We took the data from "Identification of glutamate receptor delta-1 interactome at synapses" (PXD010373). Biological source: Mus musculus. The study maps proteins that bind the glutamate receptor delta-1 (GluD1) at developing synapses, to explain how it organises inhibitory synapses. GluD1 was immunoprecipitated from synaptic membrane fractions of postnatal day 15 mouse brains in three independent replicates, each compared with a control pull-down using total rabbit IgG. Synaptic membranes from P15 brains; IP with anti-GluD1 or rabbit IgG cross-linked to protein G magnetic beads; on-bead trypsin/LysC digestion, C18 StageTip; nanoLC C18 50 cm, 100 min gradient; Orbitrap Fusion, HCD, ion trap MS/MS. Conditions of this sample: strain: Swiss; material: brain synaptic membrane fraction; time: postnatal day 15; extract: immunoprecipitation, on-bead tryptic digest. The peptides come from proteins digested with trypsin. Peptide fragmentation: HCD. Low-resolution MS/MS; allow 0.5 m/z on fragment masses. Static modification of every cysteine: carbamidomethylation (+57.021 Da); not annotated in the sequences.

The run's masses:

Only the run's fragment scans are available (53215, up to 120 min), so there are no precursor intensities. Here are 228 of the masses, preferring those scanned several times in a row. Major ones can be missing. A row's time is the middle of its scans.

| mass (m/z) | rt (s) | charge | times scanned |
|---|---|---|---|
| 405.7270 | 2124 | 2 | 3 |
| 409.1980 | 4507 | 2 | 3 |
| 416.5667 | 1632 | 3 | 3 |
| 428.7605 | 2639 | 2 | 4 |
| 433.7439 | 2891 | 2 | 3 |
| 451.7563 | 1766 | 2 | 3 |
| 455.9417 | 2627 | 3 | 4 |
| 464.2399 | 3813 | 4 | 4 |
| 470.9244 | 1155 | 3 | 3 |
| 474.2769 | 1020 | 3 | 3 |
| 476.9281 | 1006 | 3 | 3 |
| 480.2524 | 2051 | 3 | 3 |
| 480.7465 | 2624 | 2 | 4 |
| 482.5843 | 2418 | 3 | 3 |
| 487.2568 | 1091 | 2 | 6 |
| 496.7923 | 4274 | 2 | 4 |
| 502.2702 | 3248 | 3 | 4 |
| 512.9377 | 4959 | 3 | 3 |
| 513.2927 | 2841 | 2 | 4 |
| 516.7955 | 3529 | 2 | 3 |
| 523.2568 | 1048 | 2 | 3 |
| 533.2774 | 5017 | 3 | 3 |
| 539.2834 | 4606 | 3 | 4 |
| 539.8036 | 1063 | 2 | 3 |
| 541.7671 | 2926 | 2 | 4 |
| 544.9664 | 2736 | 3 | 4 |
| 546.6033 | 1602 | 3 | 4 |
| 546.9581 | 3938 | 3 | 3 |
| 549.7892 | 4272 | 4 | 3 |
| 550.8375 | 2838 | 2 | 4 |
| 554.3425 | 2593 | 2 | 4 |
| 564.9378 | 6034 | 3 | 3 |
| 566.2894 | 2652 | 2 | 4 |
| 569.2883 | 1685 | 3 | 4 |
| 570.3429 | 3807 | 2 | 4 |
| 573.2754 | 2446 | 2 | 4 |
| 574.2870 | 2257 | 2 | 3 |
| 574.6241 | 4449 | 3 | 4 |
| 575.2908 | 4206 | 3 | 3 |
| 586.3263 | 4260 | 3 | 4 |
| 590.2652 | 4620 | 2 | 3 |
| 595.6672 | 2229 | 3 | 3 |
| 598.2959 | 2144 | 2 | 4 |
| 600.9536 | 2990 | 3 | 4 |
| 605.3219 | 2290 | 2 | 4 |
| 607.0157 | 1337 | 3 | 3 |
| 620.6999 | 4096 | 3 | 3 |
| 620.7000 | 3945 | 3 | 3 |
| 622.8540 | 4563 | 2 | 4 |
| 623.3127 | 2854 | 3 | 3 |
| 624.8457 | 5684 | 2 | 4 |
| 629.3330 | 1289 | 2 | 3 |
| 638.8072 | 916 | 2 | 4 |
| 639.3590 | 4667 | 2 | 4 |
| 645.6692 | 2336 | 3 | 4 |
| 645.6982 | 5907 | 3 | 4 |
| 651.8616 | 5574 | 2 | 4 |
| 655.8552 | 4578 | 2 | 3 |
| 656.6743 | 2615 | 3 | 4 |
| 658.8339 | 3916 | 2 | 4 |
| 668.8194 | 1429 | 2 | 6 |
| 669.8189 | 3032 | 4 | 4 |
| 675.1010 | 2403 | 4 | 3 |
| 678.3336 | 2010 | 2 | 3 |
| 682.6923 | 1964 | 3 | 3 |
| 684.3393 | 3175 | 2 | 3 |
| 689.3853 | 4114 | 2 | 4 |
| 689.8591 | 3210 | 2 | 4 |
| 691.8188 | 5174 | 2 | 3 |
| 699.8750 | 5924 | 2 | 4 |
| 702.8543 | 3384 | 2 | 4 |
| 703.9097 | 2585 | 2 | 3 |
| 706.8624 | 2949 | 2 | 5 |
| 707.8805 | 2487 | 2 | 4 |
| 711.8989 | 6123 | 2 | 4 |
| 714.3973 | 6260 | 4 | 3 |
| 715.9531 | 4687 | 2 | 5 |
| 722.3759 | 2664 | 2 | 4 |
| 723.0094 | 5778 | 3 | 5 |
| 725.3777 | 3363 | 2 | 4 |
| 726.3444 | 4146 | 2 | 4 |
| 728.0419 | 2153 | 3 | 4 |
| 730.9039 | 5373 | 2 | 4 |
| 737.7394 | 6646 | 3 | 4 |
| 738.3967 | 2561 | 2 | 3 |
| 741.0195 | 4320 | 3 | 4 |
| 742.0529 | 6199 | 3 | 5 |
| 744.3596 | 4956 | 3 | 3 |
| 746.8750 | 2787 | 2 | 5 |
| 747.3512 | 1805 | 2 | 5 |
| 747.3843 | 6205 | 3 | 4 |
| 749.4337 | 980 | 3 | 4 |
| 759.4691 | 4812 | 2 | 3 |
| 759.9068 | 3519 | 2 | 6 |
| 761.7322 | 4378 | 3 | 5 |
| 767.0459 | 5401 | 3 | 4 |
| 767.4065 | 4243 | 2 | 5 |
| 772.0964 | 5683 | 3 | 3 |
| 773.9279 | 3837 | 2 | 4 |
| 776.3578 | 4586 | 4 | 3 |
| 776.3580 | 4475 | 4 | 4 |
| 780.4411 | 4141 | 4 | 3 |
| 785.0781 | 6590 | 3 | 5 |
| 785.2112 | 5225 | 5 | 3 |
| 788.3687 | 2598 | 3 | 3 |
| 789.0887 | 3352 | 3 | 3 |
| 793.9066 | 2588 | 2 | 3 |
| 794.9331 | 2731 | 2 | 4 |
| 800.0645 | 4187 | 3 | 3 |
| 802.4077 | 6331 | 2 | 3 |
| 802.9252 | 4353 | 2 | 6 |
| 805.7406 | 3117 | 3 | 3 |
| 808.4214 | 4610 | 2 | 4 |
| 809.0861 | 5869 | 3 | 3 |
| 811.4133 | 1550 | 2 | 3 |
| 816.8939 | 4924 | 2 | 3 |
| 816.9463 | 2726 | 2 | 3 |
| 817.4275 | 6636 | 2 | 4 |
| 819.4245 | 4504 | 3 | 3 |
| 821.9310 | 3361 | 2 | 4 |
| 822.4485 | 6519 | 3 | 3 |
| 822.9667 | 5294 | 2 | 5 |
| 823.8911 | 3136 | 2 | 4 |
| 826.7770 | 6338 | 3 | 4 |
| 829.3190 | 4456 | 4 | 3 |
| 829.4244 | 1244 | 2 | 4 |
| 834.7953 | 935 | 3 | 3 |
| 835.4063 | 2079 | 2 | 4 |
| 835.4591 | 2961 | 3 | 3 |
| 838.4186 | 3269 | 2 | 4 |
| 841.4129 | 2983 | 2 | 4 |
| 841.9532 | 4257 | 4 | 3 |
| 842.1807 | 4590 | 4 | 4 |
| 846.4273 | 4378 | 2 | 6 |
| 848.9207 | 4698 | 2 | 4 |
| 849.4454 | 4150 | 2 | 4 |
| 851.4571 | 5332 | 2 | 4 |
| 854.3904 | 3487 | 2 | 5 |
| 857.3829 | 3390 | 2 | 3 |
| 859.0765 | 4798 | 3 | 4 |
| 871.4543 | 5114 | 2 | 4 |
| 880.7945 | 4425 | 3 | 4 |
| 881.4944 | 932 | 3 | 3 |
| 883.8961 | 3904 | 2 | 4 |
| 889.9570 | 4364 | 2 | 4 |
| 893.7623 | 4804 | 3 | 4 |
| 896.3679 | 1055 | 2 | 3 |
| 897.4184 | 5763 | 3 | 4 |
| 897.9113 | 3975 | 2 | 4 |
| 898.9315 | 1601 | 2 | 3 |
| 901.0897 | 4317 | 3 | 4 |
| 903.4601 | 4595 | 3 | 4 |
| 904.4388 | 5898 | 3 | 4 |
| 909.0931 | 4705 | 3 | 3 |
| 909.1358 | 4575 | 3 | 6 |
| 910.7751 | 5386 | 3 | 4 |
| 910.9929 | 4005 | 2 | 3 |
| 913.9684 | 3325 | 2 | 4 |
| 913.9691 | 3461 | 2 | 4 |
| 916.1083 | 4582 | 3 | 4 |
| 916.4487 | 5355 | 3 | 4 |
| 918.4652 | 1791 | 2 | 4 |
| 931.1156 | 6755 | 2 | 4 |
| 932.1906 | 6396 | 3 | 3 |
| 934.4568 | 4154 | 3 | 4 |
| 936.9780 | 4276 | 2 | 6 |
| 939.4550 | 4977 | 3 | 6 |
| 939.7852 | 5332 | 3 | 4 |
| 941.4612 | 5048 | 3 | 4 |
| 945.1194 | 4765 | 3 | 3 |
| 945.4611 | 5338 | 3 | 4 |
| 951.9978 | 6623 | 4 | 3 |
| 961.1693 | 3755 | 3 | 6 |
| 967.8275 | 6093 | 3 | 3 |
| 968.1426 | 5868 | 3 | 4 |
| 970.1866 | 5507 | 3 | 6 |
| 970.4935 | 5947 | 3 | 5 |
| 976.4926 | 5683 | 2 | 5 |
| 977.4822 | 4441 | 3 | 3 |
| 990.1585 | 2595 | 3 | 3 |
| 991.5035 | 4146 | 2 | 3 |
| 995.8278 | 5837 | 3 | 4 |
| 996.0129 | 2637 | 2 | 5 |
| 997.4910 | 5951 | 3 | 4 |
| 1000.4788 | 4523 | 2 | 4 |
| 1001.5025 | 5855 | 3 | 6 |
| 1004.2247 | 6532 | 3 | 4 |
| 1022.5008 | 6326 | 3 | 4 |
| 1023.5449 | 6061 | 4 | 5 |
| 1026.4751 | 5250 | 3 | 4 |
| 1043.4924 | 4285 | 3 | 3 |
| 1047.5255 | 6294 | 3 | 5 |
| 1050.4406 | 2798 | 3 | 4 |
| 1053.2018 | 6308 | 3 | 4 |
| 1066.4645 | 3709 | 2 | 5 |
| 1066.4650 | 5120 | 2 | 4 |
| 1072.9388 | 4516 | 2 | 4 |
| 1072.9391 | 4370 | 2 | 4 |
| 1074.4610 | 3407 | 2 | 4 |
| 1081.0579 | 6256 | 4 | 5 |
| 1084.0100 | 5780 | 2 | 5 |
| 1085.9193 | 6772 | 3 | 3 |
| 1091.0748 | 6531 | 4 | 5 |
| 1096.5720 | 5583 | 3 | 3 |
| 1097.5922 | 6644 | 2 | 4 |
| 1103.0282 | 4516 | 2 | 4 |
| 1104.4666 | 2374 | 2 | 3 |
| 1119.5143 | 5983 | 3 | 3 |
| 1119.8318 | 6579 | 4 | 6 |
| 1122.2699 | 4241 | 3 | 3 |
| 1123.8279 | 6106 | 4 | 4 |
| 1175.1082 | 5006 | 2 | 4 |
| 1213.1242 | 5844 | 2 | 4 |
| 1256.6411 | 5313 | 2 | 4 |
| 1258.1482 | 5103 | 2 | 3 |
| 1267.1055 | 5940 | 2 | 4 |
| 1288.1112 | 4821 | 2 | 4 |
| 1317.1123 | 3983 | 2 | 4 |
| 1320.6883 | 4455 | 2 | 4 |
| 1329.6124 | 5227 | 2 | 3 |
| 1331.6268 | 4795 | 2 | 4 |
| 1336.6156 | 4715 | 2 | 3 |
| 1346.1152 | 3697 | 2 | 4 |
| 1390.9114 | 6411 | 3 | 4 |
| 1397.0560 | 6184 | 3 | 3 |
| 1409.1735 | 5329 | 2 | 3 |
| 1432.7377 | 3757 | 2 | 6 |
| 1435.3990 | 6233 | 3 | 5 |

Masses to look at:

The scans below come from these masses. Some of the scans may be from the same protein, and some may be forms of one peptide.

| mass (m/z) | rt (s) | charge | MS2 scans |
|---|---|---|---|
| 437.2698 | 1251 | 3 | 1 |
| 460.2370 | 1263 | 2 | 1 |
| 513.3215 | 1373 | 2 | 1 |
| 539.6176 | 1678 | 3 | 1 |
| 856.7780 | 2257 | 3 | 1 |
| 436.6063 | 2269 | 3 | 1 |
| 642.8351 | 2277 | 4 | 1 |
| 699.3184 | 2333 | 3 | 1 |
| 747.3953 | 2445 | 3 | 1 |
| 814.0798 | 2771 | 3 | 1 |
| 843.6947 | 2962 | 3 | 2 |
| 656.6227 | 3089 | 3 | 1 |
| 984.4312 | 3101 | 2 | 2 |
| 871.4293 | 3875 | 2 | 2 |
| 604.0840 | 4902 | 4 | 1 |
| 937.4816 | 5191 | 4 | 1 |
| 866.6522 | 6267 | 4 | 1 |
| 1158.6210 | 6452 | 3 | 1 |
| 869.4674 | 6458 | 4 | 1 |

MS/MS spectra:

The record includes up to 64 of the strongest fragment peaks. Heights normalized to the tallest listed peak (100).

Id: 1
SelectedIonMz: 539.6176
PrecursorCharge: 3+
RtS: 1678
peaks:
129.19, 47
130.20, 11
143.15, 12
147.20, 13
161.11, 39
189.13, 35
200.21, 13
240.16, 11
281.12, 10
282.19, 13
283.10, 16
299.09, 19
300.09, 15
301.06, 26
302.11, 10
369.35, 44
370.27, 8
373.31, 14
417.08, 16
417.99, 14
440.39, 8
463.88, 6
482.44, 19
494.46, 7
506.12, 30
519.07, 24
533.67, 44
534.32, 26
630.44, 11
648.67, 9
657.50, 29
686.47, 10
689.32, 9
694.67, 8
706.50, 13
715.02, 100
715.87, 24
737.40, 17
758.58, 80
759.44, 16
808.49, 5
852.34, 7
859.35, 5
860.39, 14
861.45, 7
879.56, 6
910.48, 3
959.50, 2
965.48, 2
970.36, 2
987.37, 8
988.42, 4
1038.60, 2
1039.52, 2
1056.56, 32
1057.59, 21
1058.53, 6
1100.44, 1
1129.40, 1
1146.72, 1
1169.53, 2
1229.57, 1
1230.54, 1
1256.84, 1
Best hit: TSDEKPVDDIEKIK - 0.99
Protein: Large ribosomal subunit protein uL1m (Mrpl1, Q99N96)
Assignments: 715.02 y12++; 758.58 y13++; 129.19 y1-H2O; 533.67 p-H2O+++; 161.11 a2; 189.13 b2; 1056.56 y9; 506.12 y13+++; 657.50 y11++; 1057.59 y9 iso1; 373.31 y6++; 860.39 y7; 147.20 y1; 630.44 y5; 281.12 b5++; 987.37 b9; 494.46 b9++; 861.45 y7 iso1; 988.42 b9 iso1; 959.50 y8; 1039.52 y9-NH3; 1229.57 b11; 1230.54 b11 iso1; 1100.44 b10

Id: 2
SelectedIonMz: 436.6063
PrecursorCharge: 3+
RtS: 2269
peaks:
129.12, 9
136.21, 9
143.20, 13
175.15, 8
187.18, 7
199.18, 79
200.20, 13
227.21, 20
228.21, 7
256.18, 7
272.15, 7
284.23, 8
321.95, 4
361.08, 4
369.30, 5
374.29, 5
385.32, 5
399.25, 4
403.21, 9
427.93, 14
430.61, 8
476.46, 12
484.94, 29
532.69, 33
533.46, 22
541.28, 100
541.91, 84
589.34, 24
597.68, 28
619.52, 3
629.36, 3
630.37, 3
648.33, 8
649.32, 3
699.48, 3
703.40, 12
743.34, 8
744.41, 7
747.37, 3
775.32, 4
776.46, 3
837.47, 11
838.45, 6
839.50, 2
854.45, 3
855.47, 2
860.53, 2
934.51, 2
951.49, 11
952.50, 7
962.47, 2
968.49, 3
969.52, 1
Best hit: LIFHLQRKPR - 0.99
Protein: Death domain containing 1 (Dthd1, A0A571BG01)
Assignments: 541.28 y8++; 199.18 a2; 597.68 y9++; 227.21 b2; 430.61 p-H2O+++; 175.15 y1; 256.18 b4++; 272.15 y2; 374.29 b3; 934.51 y7

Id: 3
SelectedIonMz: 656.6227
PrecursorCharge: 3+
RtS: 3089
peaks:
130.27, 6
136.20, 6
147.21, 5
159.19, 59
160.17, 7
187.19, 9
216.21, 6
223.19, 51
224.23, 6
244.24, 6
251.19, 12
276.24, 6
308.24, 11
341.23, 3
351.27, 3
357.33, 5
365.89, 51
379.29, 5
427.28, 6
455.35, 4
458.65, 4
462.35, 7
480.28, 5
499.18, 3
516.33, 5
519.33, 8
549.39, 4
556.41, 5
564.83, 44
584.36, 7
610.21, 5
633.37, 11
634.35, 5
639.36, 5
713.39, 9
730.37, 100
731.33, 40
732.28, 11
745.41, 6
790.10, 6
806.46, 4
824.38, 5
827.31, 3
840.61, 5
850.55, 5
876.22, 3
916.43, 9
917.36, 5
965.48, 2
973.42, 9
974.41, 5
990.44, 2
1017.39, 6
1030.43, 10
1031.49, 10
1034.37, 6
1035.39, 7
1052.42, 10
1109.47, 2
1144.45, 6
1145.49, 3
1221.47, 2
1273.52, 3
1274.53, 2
Best hit: SYGATSQENGGWPNGWEK - 0.99
Protein: Vesicular glutamate transporter 2 (Slc17a6, Q8BLE7)
Assignments: 730.37 y6; 159.19 imm W; 365.89 y6++; 223.19 a2; 731.33 y6 iso1; 251.19 b2; 308.24 b3; 633.37 y5; 1030.43 y9; 1052.42 b11; 973.42 y8; 916.43 y7; 713.39 y6-NH3; 519.33 y4; 1144.45 y10; 136.20 imm Y; 276.24 y2; 480.28 b5; 379.29 b4; 974.41 y8 iso1; 634.35 y5 iso1; 917.36 y7 iso1; 147.21 y1; 824.38 b8; 1145.49 y10 iso1; 1273.52 y11; 1274.53 y11 iso1

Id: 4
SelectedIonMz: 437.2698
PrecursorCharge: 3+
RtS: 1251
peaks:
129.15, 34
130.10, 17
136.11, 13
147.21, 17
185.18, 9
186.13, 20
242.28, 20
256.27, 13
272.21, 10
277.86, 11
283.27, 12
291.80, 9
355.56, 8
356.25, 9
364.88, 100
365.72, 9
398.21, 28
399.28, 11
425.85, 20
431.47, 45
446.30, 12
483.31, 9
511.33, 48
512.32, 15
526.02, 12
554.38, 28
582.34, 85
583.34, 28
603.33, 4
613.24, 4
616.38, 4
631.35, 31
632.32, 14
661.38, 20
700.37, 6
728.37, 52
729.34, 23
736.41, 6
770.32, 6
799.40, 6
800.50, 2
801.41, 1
Best hit: QRILAPGKEGIK - 0.99
Protein: Vesicular glutamate transporter 2 (Slc17a6, Q8BLE7)
Assignments: 364.88 y7++; 582.34 b5 or b11++; 728.37 y7; 511.33 b4; 431.47 p-H2O+++; 129.15 y1-H2O; 631.35 y6; 398.21 b3; 554.38 a5; 729.34 y7 iso1; 661.38 b6-H2O; 147.21 y1; 512.32 b4 iso1; 632.32 y6 iso1; 256.27 b4++; 446.30 y4; 526.02 b10++; 399.28 b3 iso1; 483.31 a4; 291.80 b5++; 355.56 y7-H2O++; 736.41 b7; 799.40 y8; 800.50 y8 iso1

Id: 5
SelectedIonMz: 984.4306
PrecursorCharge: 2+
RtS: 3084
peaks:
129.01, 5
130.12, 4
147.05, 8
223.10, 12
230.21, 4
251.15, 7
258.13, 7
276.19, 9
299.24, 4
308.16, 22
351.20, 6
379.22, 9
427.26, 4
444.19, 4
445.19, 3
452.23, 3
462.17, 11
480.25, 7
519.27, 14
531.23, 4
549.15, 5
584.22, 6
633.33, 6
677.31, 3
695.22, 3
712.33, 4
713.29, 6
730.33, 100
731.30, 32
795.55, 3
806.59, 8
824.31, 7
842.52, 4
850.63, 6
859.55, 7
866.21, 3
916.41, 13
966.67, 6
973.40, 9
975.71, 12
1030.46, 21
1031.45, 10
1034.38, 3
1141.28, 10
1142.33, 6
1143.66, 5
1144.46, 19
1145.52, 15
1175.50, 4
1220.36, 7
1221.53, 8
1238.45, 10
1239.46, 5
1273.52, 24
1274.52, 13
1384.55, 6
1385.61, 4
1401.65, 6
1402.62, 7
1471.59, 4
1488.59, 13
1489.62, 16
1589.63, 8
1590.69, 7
Same neutral mass as scan 3, in a different charge state and at about the same time. Recurring here: scan 3's y4, y5, y6, y7, y8, y9, y10 and y11.
Best hit: SYGATSQENGGWPNGWEK - 0.99
Protein: Vesicular glutamate transporter 2 (Slc17a6, Q8BLE7)
Assignments: 730.33 y6; 731.30 y6 iso1; 1273.52 y11; 308.16 b3; 1030.46 y9; 1144.46 y10; 1489.62 b15-NH3; 1145.52 y10 iso1; 519.27 y4; 1274.52 y11 iso1; 1488.59 y13; 916.41 y7; 223.10 a2; 975.71 p-H2O++; 462.17 y3 or b5-H2O; 1031.45 y9 iso1; 1238.45 b12; 276.19 y2; 973.40 y8; 379.22 b4; 1221.53 b12-NH3; 147.05 y1; 1589.63 y14; 258.13 y2-H2O; 1590.69 y14 iso1; 859.55 y16++; 1220.36 b12-H2O; 251.15 b2; 1402.62 y12 iso1; 480.25 b5; 824.31 b8; 1401.65 y12; 713.29 y6-NH3; 1384.55 y12-NH3; 351.20 a4; 633.33 y5; 129.01 y1-H2O; 549.15 b6-H2O; 1239.46 b12 iso1; 1385.61 y12-NH3 iso1; 712.33 y6-H2O; 444.19 y3-H2O; 1471.59 y13-NH3; 695.22 b7; 677.31 b7-H2O; 1034.38 b11-H2O; 452.23 a5; 795.55 y14++

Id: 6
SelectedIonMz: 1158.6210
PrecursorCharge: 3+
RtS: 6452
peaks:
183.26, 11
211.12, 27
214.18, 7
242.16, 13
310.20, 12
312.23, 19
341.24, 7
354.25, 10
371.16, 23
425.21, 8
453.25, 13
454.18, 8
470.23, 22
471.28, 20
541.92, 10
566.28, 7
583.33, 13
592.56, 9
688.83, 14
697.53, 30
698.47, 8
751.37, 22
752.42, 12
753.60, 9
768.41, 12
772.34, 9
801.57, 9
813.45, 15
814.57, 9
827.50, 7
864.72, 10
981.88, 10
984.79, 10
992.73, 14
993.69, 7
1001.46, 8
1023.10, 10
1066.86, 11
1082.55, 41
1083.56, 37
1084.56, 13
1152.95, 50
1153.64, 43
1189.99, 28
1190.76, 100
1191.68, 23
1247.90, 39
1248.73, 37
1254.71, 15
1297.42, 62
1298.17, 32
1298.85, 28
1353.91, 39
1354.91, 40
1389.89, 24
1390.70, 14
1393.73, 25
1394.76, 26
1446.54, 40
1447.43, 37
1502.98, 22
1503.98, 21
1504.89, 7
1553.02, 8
Best hit: QLEVINAIVDPSLNLDLLMGNRAPSGSGQPGLGK - 0.90
Protein: Centrosomal protein of 170 kDa protein B (Cep170b, Q80U49)
Assignments: 1297.42 y26++; 1152.95 p-H2O+++; 1446.54 y29++; 1353.91 y27++; 1247.90 y25++; 697.53 b6; 1189.99 y24++; 371.16 b3; 1502.98 y30++; 470.23 b4; 751.37 b7-NH3; 453.25 b4-NH3 or y5-H2O; 242.16 b2; 583.33 b5; 768.41 b7; 752.42 b7-NH3 iso1; 984.79 y20++; 354.25 b3-NH3; 698.47 b6 iso1; 214.18 a2; 566.28 b5-NH3

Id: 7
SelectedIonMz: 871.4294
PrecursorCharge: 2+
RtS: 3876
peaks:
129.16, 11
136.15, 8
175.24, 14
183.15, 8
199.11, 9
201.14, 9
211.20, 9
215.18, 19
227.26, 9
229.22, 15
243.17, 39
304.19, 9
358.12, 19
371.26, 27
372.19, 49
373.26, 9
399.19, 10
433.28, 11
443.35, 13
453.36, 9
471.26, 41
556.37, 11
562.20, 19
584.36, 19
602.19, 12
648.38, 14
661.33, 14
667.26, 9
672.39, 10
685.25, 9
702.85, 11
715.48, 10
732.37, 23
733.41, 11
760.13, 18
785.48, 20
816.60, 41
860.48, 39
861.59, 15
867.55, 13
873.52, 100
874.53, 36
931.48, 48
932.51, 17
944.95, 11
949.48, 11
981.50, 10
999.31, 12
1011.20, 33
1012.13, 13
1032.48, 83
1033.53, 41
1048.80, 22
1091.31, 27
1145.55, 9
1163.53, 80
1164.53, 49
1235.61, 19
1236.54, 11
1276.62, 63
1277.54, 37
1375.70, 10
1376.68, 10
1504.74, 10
Best hit: not identified

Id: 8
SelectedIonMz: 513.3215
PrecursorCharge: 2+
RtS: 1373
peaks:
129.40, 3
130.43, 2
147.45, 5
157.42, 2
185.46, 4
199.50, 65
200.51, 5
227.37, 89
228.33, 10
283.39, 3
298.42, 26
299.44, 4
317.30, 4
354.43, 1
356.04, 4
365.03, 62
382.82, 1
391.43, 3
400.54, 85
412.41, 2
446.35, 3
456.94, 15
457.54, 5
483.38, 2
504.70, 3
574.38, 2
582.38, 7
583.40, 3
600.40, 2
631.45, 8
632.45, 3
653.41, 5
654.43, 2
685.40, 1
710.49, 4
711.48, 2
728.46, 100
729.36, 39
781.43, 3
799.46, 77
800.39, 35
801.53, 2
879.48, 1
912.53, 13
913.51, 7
Relative to scan 4, this peptide measures about 284.16 Da lighter. Recurring here: that scan's y4, y6, y7, y7++ and y8. Moved by the same mass: that scan's b4 to 227.37 (b2 here).
Best hit: ILAPGKEGIK - 0.99
Protein: Vesicular glutamate transporter 2 (Slc17a6, Q8BLE7)
Assignments: 728.46 y7; 227.37 b2; 400.54 y8++; 799.46 y8; 199.50 a2; 365.03 y7++; 729.36 y7 iso1; 800.39 y8 iso1; 298.42 b3; 456.94 y9++; 912.53 y9; 631.45 y6; 913.51 y9 iso1; 710.49 y7-H2O; 317.30 y3; 446.35 y4; 781.43 y8-H2O; 632.45 y6 iso1

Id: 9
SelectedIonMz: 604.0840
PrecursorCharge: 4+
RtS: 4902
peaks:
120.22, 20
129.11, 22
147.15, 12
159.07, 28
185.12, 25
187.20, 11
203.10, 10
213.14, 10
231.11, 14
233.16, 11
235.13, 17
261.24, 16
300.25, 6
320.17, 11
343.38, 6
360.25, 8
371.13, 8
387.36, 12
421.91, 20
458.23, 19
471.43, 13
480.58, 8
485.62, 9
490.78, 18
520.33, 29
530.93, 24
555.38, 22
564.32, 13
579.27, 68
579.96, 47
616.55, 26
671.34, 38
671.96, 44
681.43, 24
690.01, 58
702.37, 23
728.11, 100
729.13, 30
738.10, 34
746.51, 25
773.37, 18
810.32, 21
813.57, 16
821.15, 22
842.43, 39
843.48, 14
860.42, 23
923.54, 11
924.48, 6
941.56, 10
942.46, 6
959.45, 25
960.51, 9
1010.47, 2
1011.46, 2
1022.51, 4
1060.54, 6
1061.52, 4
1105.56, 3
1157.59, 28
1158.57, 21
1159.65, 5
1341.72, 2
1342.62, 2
Best hit: KTVEPFASVIALPHLFSSEVNK - 0.99
Protein: Large ribosomal subunit protein uL1m (Mrpl1, Q99N96)
Assignments: 728.11 y13++; 579.27 y10++; 842.43 b8-H2O; 671.34 y12++; 1157.59 y10; 959.45 b9; 530.93 y9++; 702.37 b6; 860.42 b8; 129.11 y1-H2O; 821.15 y15++; 555.38 b5; 810.32 y7; 1158.57 y10 iso1; 458.23 b4; 773.37 b7; 261.24 y2; 843.48 b8-H2O iso1; 387.36 b7++; 147.15 y1; 923.54 y8; 213.14 b2-NH3; 941.56 b9-H2O; 960.51 b9 iso1; 485.62 y13+++; 360.25 y3; 1060.54 y9; 924.48 y8 iso1; 1061.52 y9 iso1; 1341.72 y12; 1342.62 y12 iso1

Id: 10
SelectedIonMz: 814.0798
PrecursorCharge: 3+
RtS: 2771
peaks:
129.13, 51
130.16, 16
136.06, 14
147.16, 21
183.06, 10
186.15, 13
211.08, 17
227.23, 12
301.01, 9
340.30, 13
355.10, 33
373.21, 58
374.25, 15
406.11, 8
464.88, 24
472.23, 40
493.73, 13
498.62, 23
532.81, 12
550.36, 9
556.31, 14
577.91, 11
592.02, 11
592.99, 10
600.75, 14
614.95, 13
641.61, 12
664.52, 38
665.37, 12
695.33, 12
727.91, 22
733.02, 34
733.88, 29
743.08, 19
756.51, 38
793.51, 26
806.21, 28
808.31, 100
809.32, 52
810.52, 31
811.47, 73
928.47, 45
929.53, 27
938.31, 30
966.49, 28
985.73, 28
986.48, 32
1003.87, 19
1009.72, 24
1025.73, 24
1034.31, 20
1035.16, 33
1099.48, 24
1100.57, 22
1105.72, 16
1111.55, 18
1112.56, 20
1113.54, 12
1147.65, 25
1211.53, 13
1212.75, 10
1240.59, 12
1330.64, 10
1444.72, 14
Best hit: QDNRETIELTEDGKPLEVPEK - 0.99
Protein: Vesicular glutamate transporter 2 (Slc17a6, Q8BLE7)
Assignments: 808.31 p-H2O+++; 811.47 y7; 373.21 y3; 129.13 y1-H2O; 472.23 y4; 733.02 y19+++; 986.48 b8; 793.51 y7-H2O; 1147.65 b20++ or y20-H2O++; 1099.48 b9 or y19++; 1025.73 b18-H2O++; 727.91 y13++; 147.16 y1; 1111.55 y10; 374.25 y3 iso1; 600.75 b10++; 1444.72 b12; 556.31 y10++; 493.73 b8++; 695.33 y18+++; 1240.59 y11; 592.02 b10-H2O++; 550.36 b9++

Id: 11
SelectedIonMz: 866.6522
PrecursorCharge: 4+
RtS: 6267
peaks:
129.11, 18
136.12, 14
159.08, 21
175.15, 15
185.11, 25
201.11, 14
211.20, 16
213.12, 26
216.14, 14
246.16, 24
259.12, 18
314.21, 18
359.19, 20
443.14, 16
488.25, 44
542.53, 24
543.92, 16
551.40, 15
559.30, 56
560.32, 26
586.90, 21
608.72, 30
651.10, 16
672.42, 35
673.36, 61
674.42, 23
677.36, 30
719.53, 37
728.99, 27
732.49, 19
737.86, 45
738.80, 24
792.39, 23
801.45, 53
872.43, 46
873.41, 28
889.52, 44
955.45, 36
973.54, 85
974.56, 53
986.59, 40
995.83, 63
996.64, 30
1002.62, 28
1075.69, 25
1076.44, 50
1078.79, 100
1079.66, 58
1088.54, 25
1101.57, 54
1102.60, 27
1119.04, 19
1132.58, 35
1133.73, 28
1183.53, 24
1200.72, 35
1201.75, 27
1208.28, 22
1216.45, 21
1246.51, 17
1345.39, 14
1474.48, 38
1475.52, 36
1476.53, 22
Best hit: SQGPRDTDDDEEEPDPYGFIVQTAEIAEIAR - 0.99
Protein: Centrosomal protein of 170 kDa protein B (Cep170b, Q80U49)
Assignments: 973.54 y9; 995.83 y18++; 673.36 b12++; 559.30 y5; 1101.57 y10; 801.45 y7; 974.56 y9 iso1; 872.43 y8; 737.86 b13++; 488.25 y4; 889.52 y16++; 1474.48 b13; 1475.52 b13 iso1; 1132.58 b20++; 672.42 y6; 1200.72 y11; 608.72 b11++; 873.41 y8 iso1; 1002.62 b18++; 1102.60 y10 iso1; 1201.75 y11 iso1; 560.32 y5 iso1; 246.16 y2; 1183.53 y11-NH3; 1216.45 b11; 359.19 y3; 1246.51 y22++ or b22++; 551.40 y10++; 175.15 y1; 136.12 imm Y; 1345.39 b12; 216.14 b2

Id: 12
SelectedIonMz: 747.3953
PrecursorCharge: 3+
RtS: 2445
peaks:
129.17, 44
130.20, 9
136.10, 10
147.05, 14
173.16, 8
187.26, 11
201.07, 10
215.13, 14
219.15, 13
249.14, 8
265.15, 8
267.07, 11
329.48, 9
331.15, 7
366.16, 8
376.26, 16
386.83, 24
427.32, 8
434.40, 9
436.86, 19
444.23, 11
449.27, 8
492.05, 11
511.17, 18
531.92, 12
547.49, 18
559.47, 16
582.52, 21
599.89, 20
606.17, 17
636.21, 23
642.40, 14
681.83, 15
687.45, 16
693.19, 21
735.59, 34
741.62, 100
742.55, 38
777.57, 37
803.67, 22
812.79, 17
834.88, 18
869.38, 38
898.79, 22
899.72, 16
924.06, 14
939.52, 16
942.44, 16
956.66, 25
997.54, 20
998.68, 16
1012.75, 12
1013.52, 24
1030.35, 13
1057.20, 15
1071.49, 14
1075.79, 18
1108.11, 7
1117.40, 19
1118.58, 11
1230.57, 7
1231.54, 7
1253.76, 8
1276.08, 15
Best hit: KSLDKDPLLLSGTHVMEGSGR - 0.99
Protein: Plasma membrane calcium-transporting ATPase 1 (Atp2b1, G5E829)
Assignments: 741.62 p-H2O+++; 869.38 a8; 777.57 y15++; 735.59 y7; 956.66 y18++; 1013.52 y19++ or y10-NH3; 636.21 y6; 898.79 y17++; 599.89 y17+++; 436.86 y8++; 1117.40 y11; 834.88 y16++; 606.17 b11++; 376.26 y4; 559.47 y11++; 687.45 b6; 215.13 y2-NH3; 924.06 b17-H2O++; 1030.35 y10; 444.23 b4; 1118.58 y11 iso1; 449.27 b8++; 1230.57 y12; 1231.54 y12 iso1

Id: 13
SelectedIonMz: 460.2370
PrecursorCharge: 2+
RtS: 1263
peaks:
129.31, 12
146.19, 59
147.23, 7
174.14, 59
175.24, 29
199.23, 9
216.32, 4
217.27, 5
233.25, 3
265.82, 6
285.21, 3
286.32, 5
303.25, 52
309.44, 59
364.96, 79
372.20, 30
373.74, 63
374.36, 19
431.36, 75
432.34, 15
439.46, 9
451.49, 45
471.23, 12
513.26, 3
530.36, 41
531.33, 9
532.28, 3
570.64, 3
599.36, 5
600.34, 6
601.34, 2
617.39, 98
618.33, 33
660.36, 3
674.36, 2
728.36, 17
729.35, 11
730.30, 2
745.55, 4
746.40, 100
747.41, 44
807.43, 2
Best hit: [+42.0106]-MESVKQR - 0.99
Protein: Vesicular glutamate transporter 2 (Slc17a6, Q8BLE7)
Assignments: 746.40 y6; 617.39 y5 or b5; 431.36 y3; 373.74 y6++; 174.14 b1; 309.44 y5++ or b5++; 146.19 a1; 303.25 y2; 451.49 p-H2O++; 747.41 y6 iso1; 530.36 y4; 372.20 b3-H2O; 175.24 y1; 728.36 b6-NH3; 432.34 y3 iso1; 471.23 b4-H2O; 531.33 y4 iso1; 265.82 y4++; 286.32 y2-NH3; 745.55 b6

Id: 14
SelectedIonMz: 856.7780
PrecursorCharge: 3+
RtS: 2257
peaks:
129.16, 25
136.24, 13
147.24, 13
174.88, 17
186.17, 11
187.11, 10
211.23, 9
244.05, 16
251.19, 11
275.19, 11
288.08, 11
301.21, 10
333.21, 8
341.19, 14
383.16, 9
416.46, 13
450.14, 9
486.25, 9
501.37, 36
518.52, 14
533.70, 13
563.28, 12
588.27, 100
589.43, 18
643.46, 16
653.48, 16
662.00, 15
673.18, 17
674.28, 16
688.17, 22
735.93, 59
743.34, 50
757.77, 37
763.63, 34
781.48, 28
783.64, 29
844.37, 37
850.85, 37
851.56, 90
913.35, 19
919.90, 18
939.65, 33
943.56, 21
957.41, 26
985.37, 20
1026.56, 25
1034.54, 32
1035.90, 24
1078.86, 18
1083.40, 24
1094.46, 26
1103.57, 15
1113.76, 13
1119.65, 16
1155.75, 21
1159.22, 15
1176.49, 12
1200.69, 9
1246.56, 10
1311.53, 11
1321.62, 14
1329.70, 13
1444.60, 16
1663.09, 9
Compared with scan 10, this peptide measures about 128.09 Da heavier. The peaks in common include that scan's b12 and y1. Moved by the same mass: that scan's y3 to 501.37 (y4 here), y7 to 939.65 (y8 here).
Best hit: QDNRETIELTEDGKPLEVPEKK - 0.99
Protein: Vesicular glutamate transporter 2 (Slc17a6, Q8BLE7)
Assignments: 850.85 p-H2O+++; 501.37 y4; 939.65 y8; 1034.54 b18++; 1083.40 b19++; 985.37 b17++; 913.35 y16++; 643.46 b5; 244.05 b2; 1444.60 b12; 341.19 b3-NH3; 1329.70 b11; 147.24 y1; 1311.53 b11-H2O; 251.19 y4++; 275.19 y2; 1200.69 b10; 486.25 a4

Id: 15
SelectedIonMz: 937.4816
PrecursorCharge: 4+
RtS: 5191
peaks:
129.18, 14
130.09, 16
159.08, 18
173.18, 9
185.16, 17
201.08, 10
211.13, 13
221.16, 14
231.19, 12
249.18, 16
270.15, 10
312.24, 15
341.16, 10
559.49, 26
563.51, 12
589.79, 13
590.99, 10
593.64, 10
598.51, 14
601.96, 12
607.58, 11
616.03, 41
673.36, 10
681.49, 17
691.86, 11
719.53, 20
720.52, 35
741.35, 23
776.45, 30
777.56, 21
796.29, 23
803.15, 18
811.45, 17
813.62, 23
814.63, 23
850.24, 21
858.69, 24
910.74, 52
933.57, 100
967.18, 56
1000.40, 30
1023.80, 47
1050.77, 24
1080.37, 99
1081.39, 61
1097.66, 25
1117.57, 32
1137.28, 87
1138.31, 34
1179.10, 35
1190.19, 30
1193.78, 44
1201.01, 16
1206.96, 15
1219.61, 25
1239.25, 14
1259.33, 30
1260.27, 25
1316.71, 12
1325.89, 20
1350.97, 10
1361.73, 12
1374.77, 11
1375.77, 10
Best hit: NREEVIFDNLMLNPVSQLSHAIRENTEHLAEK - 0.90
Protein: Centrosomal protein of 170 kDa protein B (Cep170b, Q80U49)
Assignments: 1080.37 y19++; 1137.28 y20++; 1193.78 y21++; 616.03 b10++; 720.52 y19+++; 1117.57 b9; 1259.33 y22++; 1000.40 b17++; 559.49 b9++; 796.29 y21+++; 741.35 b6; 681.49 b11++; 130.09 y1-NH3; 129.18 y1-H2O; 1361.73 b11

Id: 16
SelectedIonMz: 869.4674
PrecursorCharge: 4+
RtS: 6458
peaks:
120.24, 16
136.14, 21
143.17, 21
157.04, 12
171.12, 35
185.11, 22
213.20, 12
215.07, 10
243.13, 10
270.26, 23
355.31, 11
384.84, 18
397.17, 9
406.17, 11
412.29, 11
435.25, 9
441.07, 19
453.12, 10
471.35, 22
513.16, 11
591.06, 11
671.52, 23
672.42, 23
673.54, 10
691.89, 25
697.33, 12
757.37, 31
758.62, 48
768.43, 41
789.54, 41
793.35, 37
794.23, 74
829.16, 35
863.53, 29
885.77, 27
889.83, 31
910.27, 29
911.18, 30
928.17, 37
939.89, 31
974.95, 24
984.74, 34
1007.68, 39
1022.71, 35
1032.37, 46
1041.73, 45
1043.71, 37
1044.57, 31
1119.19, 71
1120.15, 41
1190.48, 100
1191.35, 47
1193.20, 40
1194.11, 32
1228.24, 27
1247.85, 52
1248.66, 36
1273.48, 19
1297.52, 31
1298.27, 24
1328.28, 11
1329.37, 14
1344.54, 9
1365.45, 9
Best hit: QLEVINAIVDPSLNLDLLMGNRAPSGSGQPGLGK picked at isotope +1 - 0.90
Protein: Centrosomal protein of 170 kDa protein B (Cep170b, Q80U49)
Assignments: 1190.48 y24++; 1247.85 y25++; 1041.73 y21++; 768.43 b7; 928.17 y19++; 984.74 y20++ or y11; 757.37 y16++; 1297.52 y26++; 863.53 b8-H2O; 691.89 y15++; 471.35 y5; 384.84 b7++; 697.33 b6; 453.12 b4-NH3 or y5-H2O

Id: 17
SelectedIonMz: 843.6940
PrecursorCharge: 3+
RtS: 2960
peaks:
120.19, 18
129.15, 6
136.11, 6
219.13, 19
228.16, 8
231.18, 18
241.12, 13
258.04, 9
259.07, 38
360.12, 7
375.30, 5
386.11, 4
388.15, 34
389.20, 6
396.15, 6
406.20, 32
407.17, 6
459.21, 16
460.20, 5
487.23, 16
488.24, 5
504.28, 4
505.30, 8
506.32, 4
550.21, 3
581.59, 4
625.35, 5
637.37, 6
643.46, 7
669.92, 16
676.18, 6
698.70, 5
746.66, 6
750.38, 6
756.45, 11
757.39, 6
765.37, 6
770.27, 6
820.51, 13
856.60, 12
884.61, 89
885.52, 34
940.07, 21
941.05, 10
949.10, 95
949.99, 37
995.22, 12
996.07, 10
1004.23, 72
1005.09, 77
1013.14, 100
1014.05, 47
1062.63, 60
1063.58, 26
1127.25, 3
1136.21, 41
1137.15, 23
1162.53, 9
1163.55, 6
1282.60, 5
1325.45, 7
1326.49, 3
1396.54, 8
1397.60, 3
Best hit: EEFVQEGAQDAYTYKDRDDYS - 0.99
Protein: Vesicular glutamate transporter 2 (Slc17a6, Q8BLE7)
Assignments: 1013.14 y17++; 949.10 y16++; 884.61 y15++; 1062.63 y18++; 1136.21 y19++; 259.07 b2; 388.15 b3-H2O; 406.20 b3; 940.07 y16-H2O++; 231.18 a2; 120.19 imm F; 487.23 b4-H2O; 820.51 y13++; 241.12 b2-H2O; 756.45 y12++; 1162.53 y9; 1396.54 y11; 505.30 b4; 1325.45 y10; 770.27 y6; 407.17 b3 iso1; 1163.55 y9 iso1; 637.37 y5-H2O; 136.11 imm Y; 389.20 b3-H2O iso1; 698.70 y11++; 488.24 b4-H2O iso1; 506.32 b4 iso1; 1397.60 y11 iso1; 1326.49 y10 iso1

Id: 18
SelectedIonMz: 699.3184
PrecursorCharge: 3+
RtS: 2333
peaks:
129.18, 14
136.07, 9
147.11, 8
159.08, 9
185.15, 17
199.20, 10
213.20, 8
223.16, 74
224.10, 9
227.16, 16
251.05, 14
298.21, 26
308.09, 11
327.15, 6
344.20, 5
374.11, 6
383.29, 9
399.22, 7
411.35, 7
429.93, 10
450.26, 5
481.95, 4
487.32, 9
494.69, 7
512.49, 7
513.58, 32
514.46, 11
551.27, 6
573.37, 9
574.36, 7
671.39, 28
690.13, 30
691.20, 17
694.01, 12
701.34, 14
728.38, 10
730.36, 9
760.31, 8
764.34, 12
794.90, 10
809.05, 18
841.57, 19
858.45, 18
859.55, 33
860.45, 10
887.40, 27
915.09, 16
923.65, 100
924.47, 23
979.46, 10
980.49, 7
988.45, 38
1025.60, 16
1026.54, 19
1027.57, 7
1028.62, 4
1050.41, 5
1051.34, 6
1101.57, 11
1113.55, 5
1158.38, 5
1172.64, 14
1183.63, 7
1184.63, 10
Compared with scan 5, this peptide measures about 128.09 Da heavier. The peaks in common include that scan's b2, b3 and y1. Shifted by that mass, divided by the ion's charge: that scan's y6 to 858.45 (y7 here), y8 to 1101.57 (y9 here), y9 to 1158.38 (y10 here), y14++ to 859.55 (y15++ here), y16++ to 923.65 (y17++ here).
Best hit: SYGATSQENGGWPNGWEKK - 0.95
Protein: Vesicular glutamate transporter 2 (Slc17a6, Q8BLE7)
Assignments: 923.65 y17++; 223.16 a2; 859.55 y15++; 1026.54 y8-H2O; 809.05 y14++; 858.45 y7; 701.34 y12++; 251.05 b2; 1101.57 y9; 308.09 b3; 429.93 y7++; 159.08 imm W; 136.07 imm Y; 573.37 y4-NH3 or y15+++; 147.11 y1; 551.27 y9++; 1158.38 y10

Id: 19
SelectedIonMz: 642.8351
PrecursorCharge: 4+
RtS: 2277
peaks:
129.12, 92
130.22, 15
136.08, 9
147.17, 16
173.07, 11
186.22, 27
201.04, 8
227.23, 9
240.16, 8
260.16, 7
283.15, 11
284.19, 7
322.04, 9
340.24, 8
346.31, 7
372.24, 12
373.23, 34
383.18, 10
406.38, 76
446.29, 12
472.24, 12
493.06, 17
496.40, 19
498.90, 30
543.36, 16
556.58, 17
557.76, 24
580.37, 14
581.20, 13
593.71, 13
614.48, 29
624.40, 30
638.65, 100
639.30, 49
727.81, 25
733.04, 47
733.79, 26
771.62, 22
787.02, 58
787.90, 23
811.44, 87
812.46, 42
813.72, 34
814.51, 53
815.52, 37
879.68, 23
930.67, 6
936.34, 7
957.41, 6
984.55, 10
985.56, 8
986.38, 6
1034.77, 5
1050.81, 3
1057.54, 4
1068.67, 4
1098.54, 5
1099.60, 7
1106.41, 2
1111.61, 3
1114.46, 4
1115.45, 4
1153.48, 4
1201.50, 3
Relative to scan 10, the neutral mass is about 128.09 Da heavier. Shared peaks include that scan's y1, y3, y4, y7, y10, y10++ and y13++. Moved by the same mass, divided by the ion's charge: scan 10's b8 to 1114.46 (b9 here), b8++ to 557.76 (b9++ here).
Best hit: KQDNRETIELTEDGKPLEVPEK - 0.99
Protein: Vesicular glutamate transporter 2 (Slc17a6, Q8BLE7)
Assignments: 638.65 p-H2O++++; 129.12 b2++ or y1-H2O; 811.44 y7; 406.38 y7++; 787.02 b13++; 814.51 y21+++; 733.04 b19+++ or y19+++; 812.46 y7 iso1; 373.23 y3; 624.40 b5-H2O; 498.90 y9++; 727.81 y13++; 557.76 b9++; 879.68 b15++; 771.62 y20+++ or b6; 556.58 y10++; 147.17 y1; 472.24 y4; 372.24 b3; 984.55 b17++; 322.04 b5++; 240.16 b2-NH3; 1098.54 b19++; 1114.46 b9; 1111.61 y10

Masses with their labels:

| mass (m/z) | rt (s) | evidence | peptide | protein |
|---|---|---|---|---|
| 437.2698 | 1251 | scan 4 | QRILAPGKEGIK | Slc17a6 |
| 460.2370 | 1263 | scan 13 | [+42.0106]-MESVKQR | Slc17a6 |
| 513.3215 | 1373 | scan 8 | ILAPGKEGIK | Slc17a6 |
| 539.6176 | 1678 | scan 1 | TSDEKPVDDIEKIK | Mrpl1 |
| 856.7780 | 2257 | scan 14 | QDNRETIELTEDGKPLEVPEKK | Slc17a6 |
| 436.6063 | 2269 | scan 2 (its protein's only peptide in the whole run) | LIFHLQRKPR | Dthd1 (rests on one peptide) |
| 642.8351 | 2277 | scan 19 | KQDNRETIELTEDGKPLEVPEK | Slc17a6 |
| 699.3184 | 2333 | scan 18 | SYGATSQENGGWPNGWEKK | Slc17a6 |
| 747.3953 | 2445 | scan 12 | KSLDKDPLLLSGTHVMEGSGR | Atp2b1 |
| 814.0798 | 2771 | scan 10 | QDNRETIELTEDGKPLEVPEK | Slc17a6 |
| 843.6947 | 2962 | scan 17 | EEFVQEGAQDAYTYKDRDDYS | Slc17a6 |
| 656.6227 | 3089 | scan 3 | SYGATSQENGGWPNGWEK | Slc17a6 |
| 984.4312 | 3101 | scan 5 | SYGATSQENGGWPNGWEK | Slc17a6 |
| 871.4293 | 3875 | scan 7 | no label | - |
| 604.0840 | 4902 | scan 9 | KTVEPFASVIALPHLFSSEVNK | Mrpl1 |
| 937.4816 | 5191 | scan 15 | NREEVIFDNLMLNPVSQLSHAIRENTEHLAEK | Cep170b |
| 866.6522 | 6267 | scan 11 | SQGPRDTDDDEEEPDPYGFIVQTAEIAEIAR | Cep170b |
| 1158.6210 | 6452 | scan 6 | QLEVINAIVDPSLNLDLLMGNRAPSGSGQPGLGK | Cep170b |
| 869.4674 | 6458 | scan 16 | QLEVINAIVDPSLNLDLLMGNRAPSGSGQPGLGK picked at isotope +1 | Cep170b |

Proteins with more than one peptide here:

- Scans 1 and 9: 2 peptides of Large ribosomal subunit protein uL1m (Mrpl1, Q99N96). These scans cover residues 65-78 and 140-161 of its 336 residues.
- Scans 3, 4, 5, 8, 10, 13, 14, 17, 18 and 19: 9 peptides of Vesicular glutamate transporter 2 (Slc17a6, Q8BLE7). These scans cover residues 1-17, 34-56 and 543-582 of its 582 residues.
- Scans 6, 11, 15 and 16: 3 peptides of Centrosomal protein of 170 kDa protein B (Cep170b, Q80U49). These scans cover residues 1283-1313, 1411-1442 and 1490-1523 of its 1574 residues.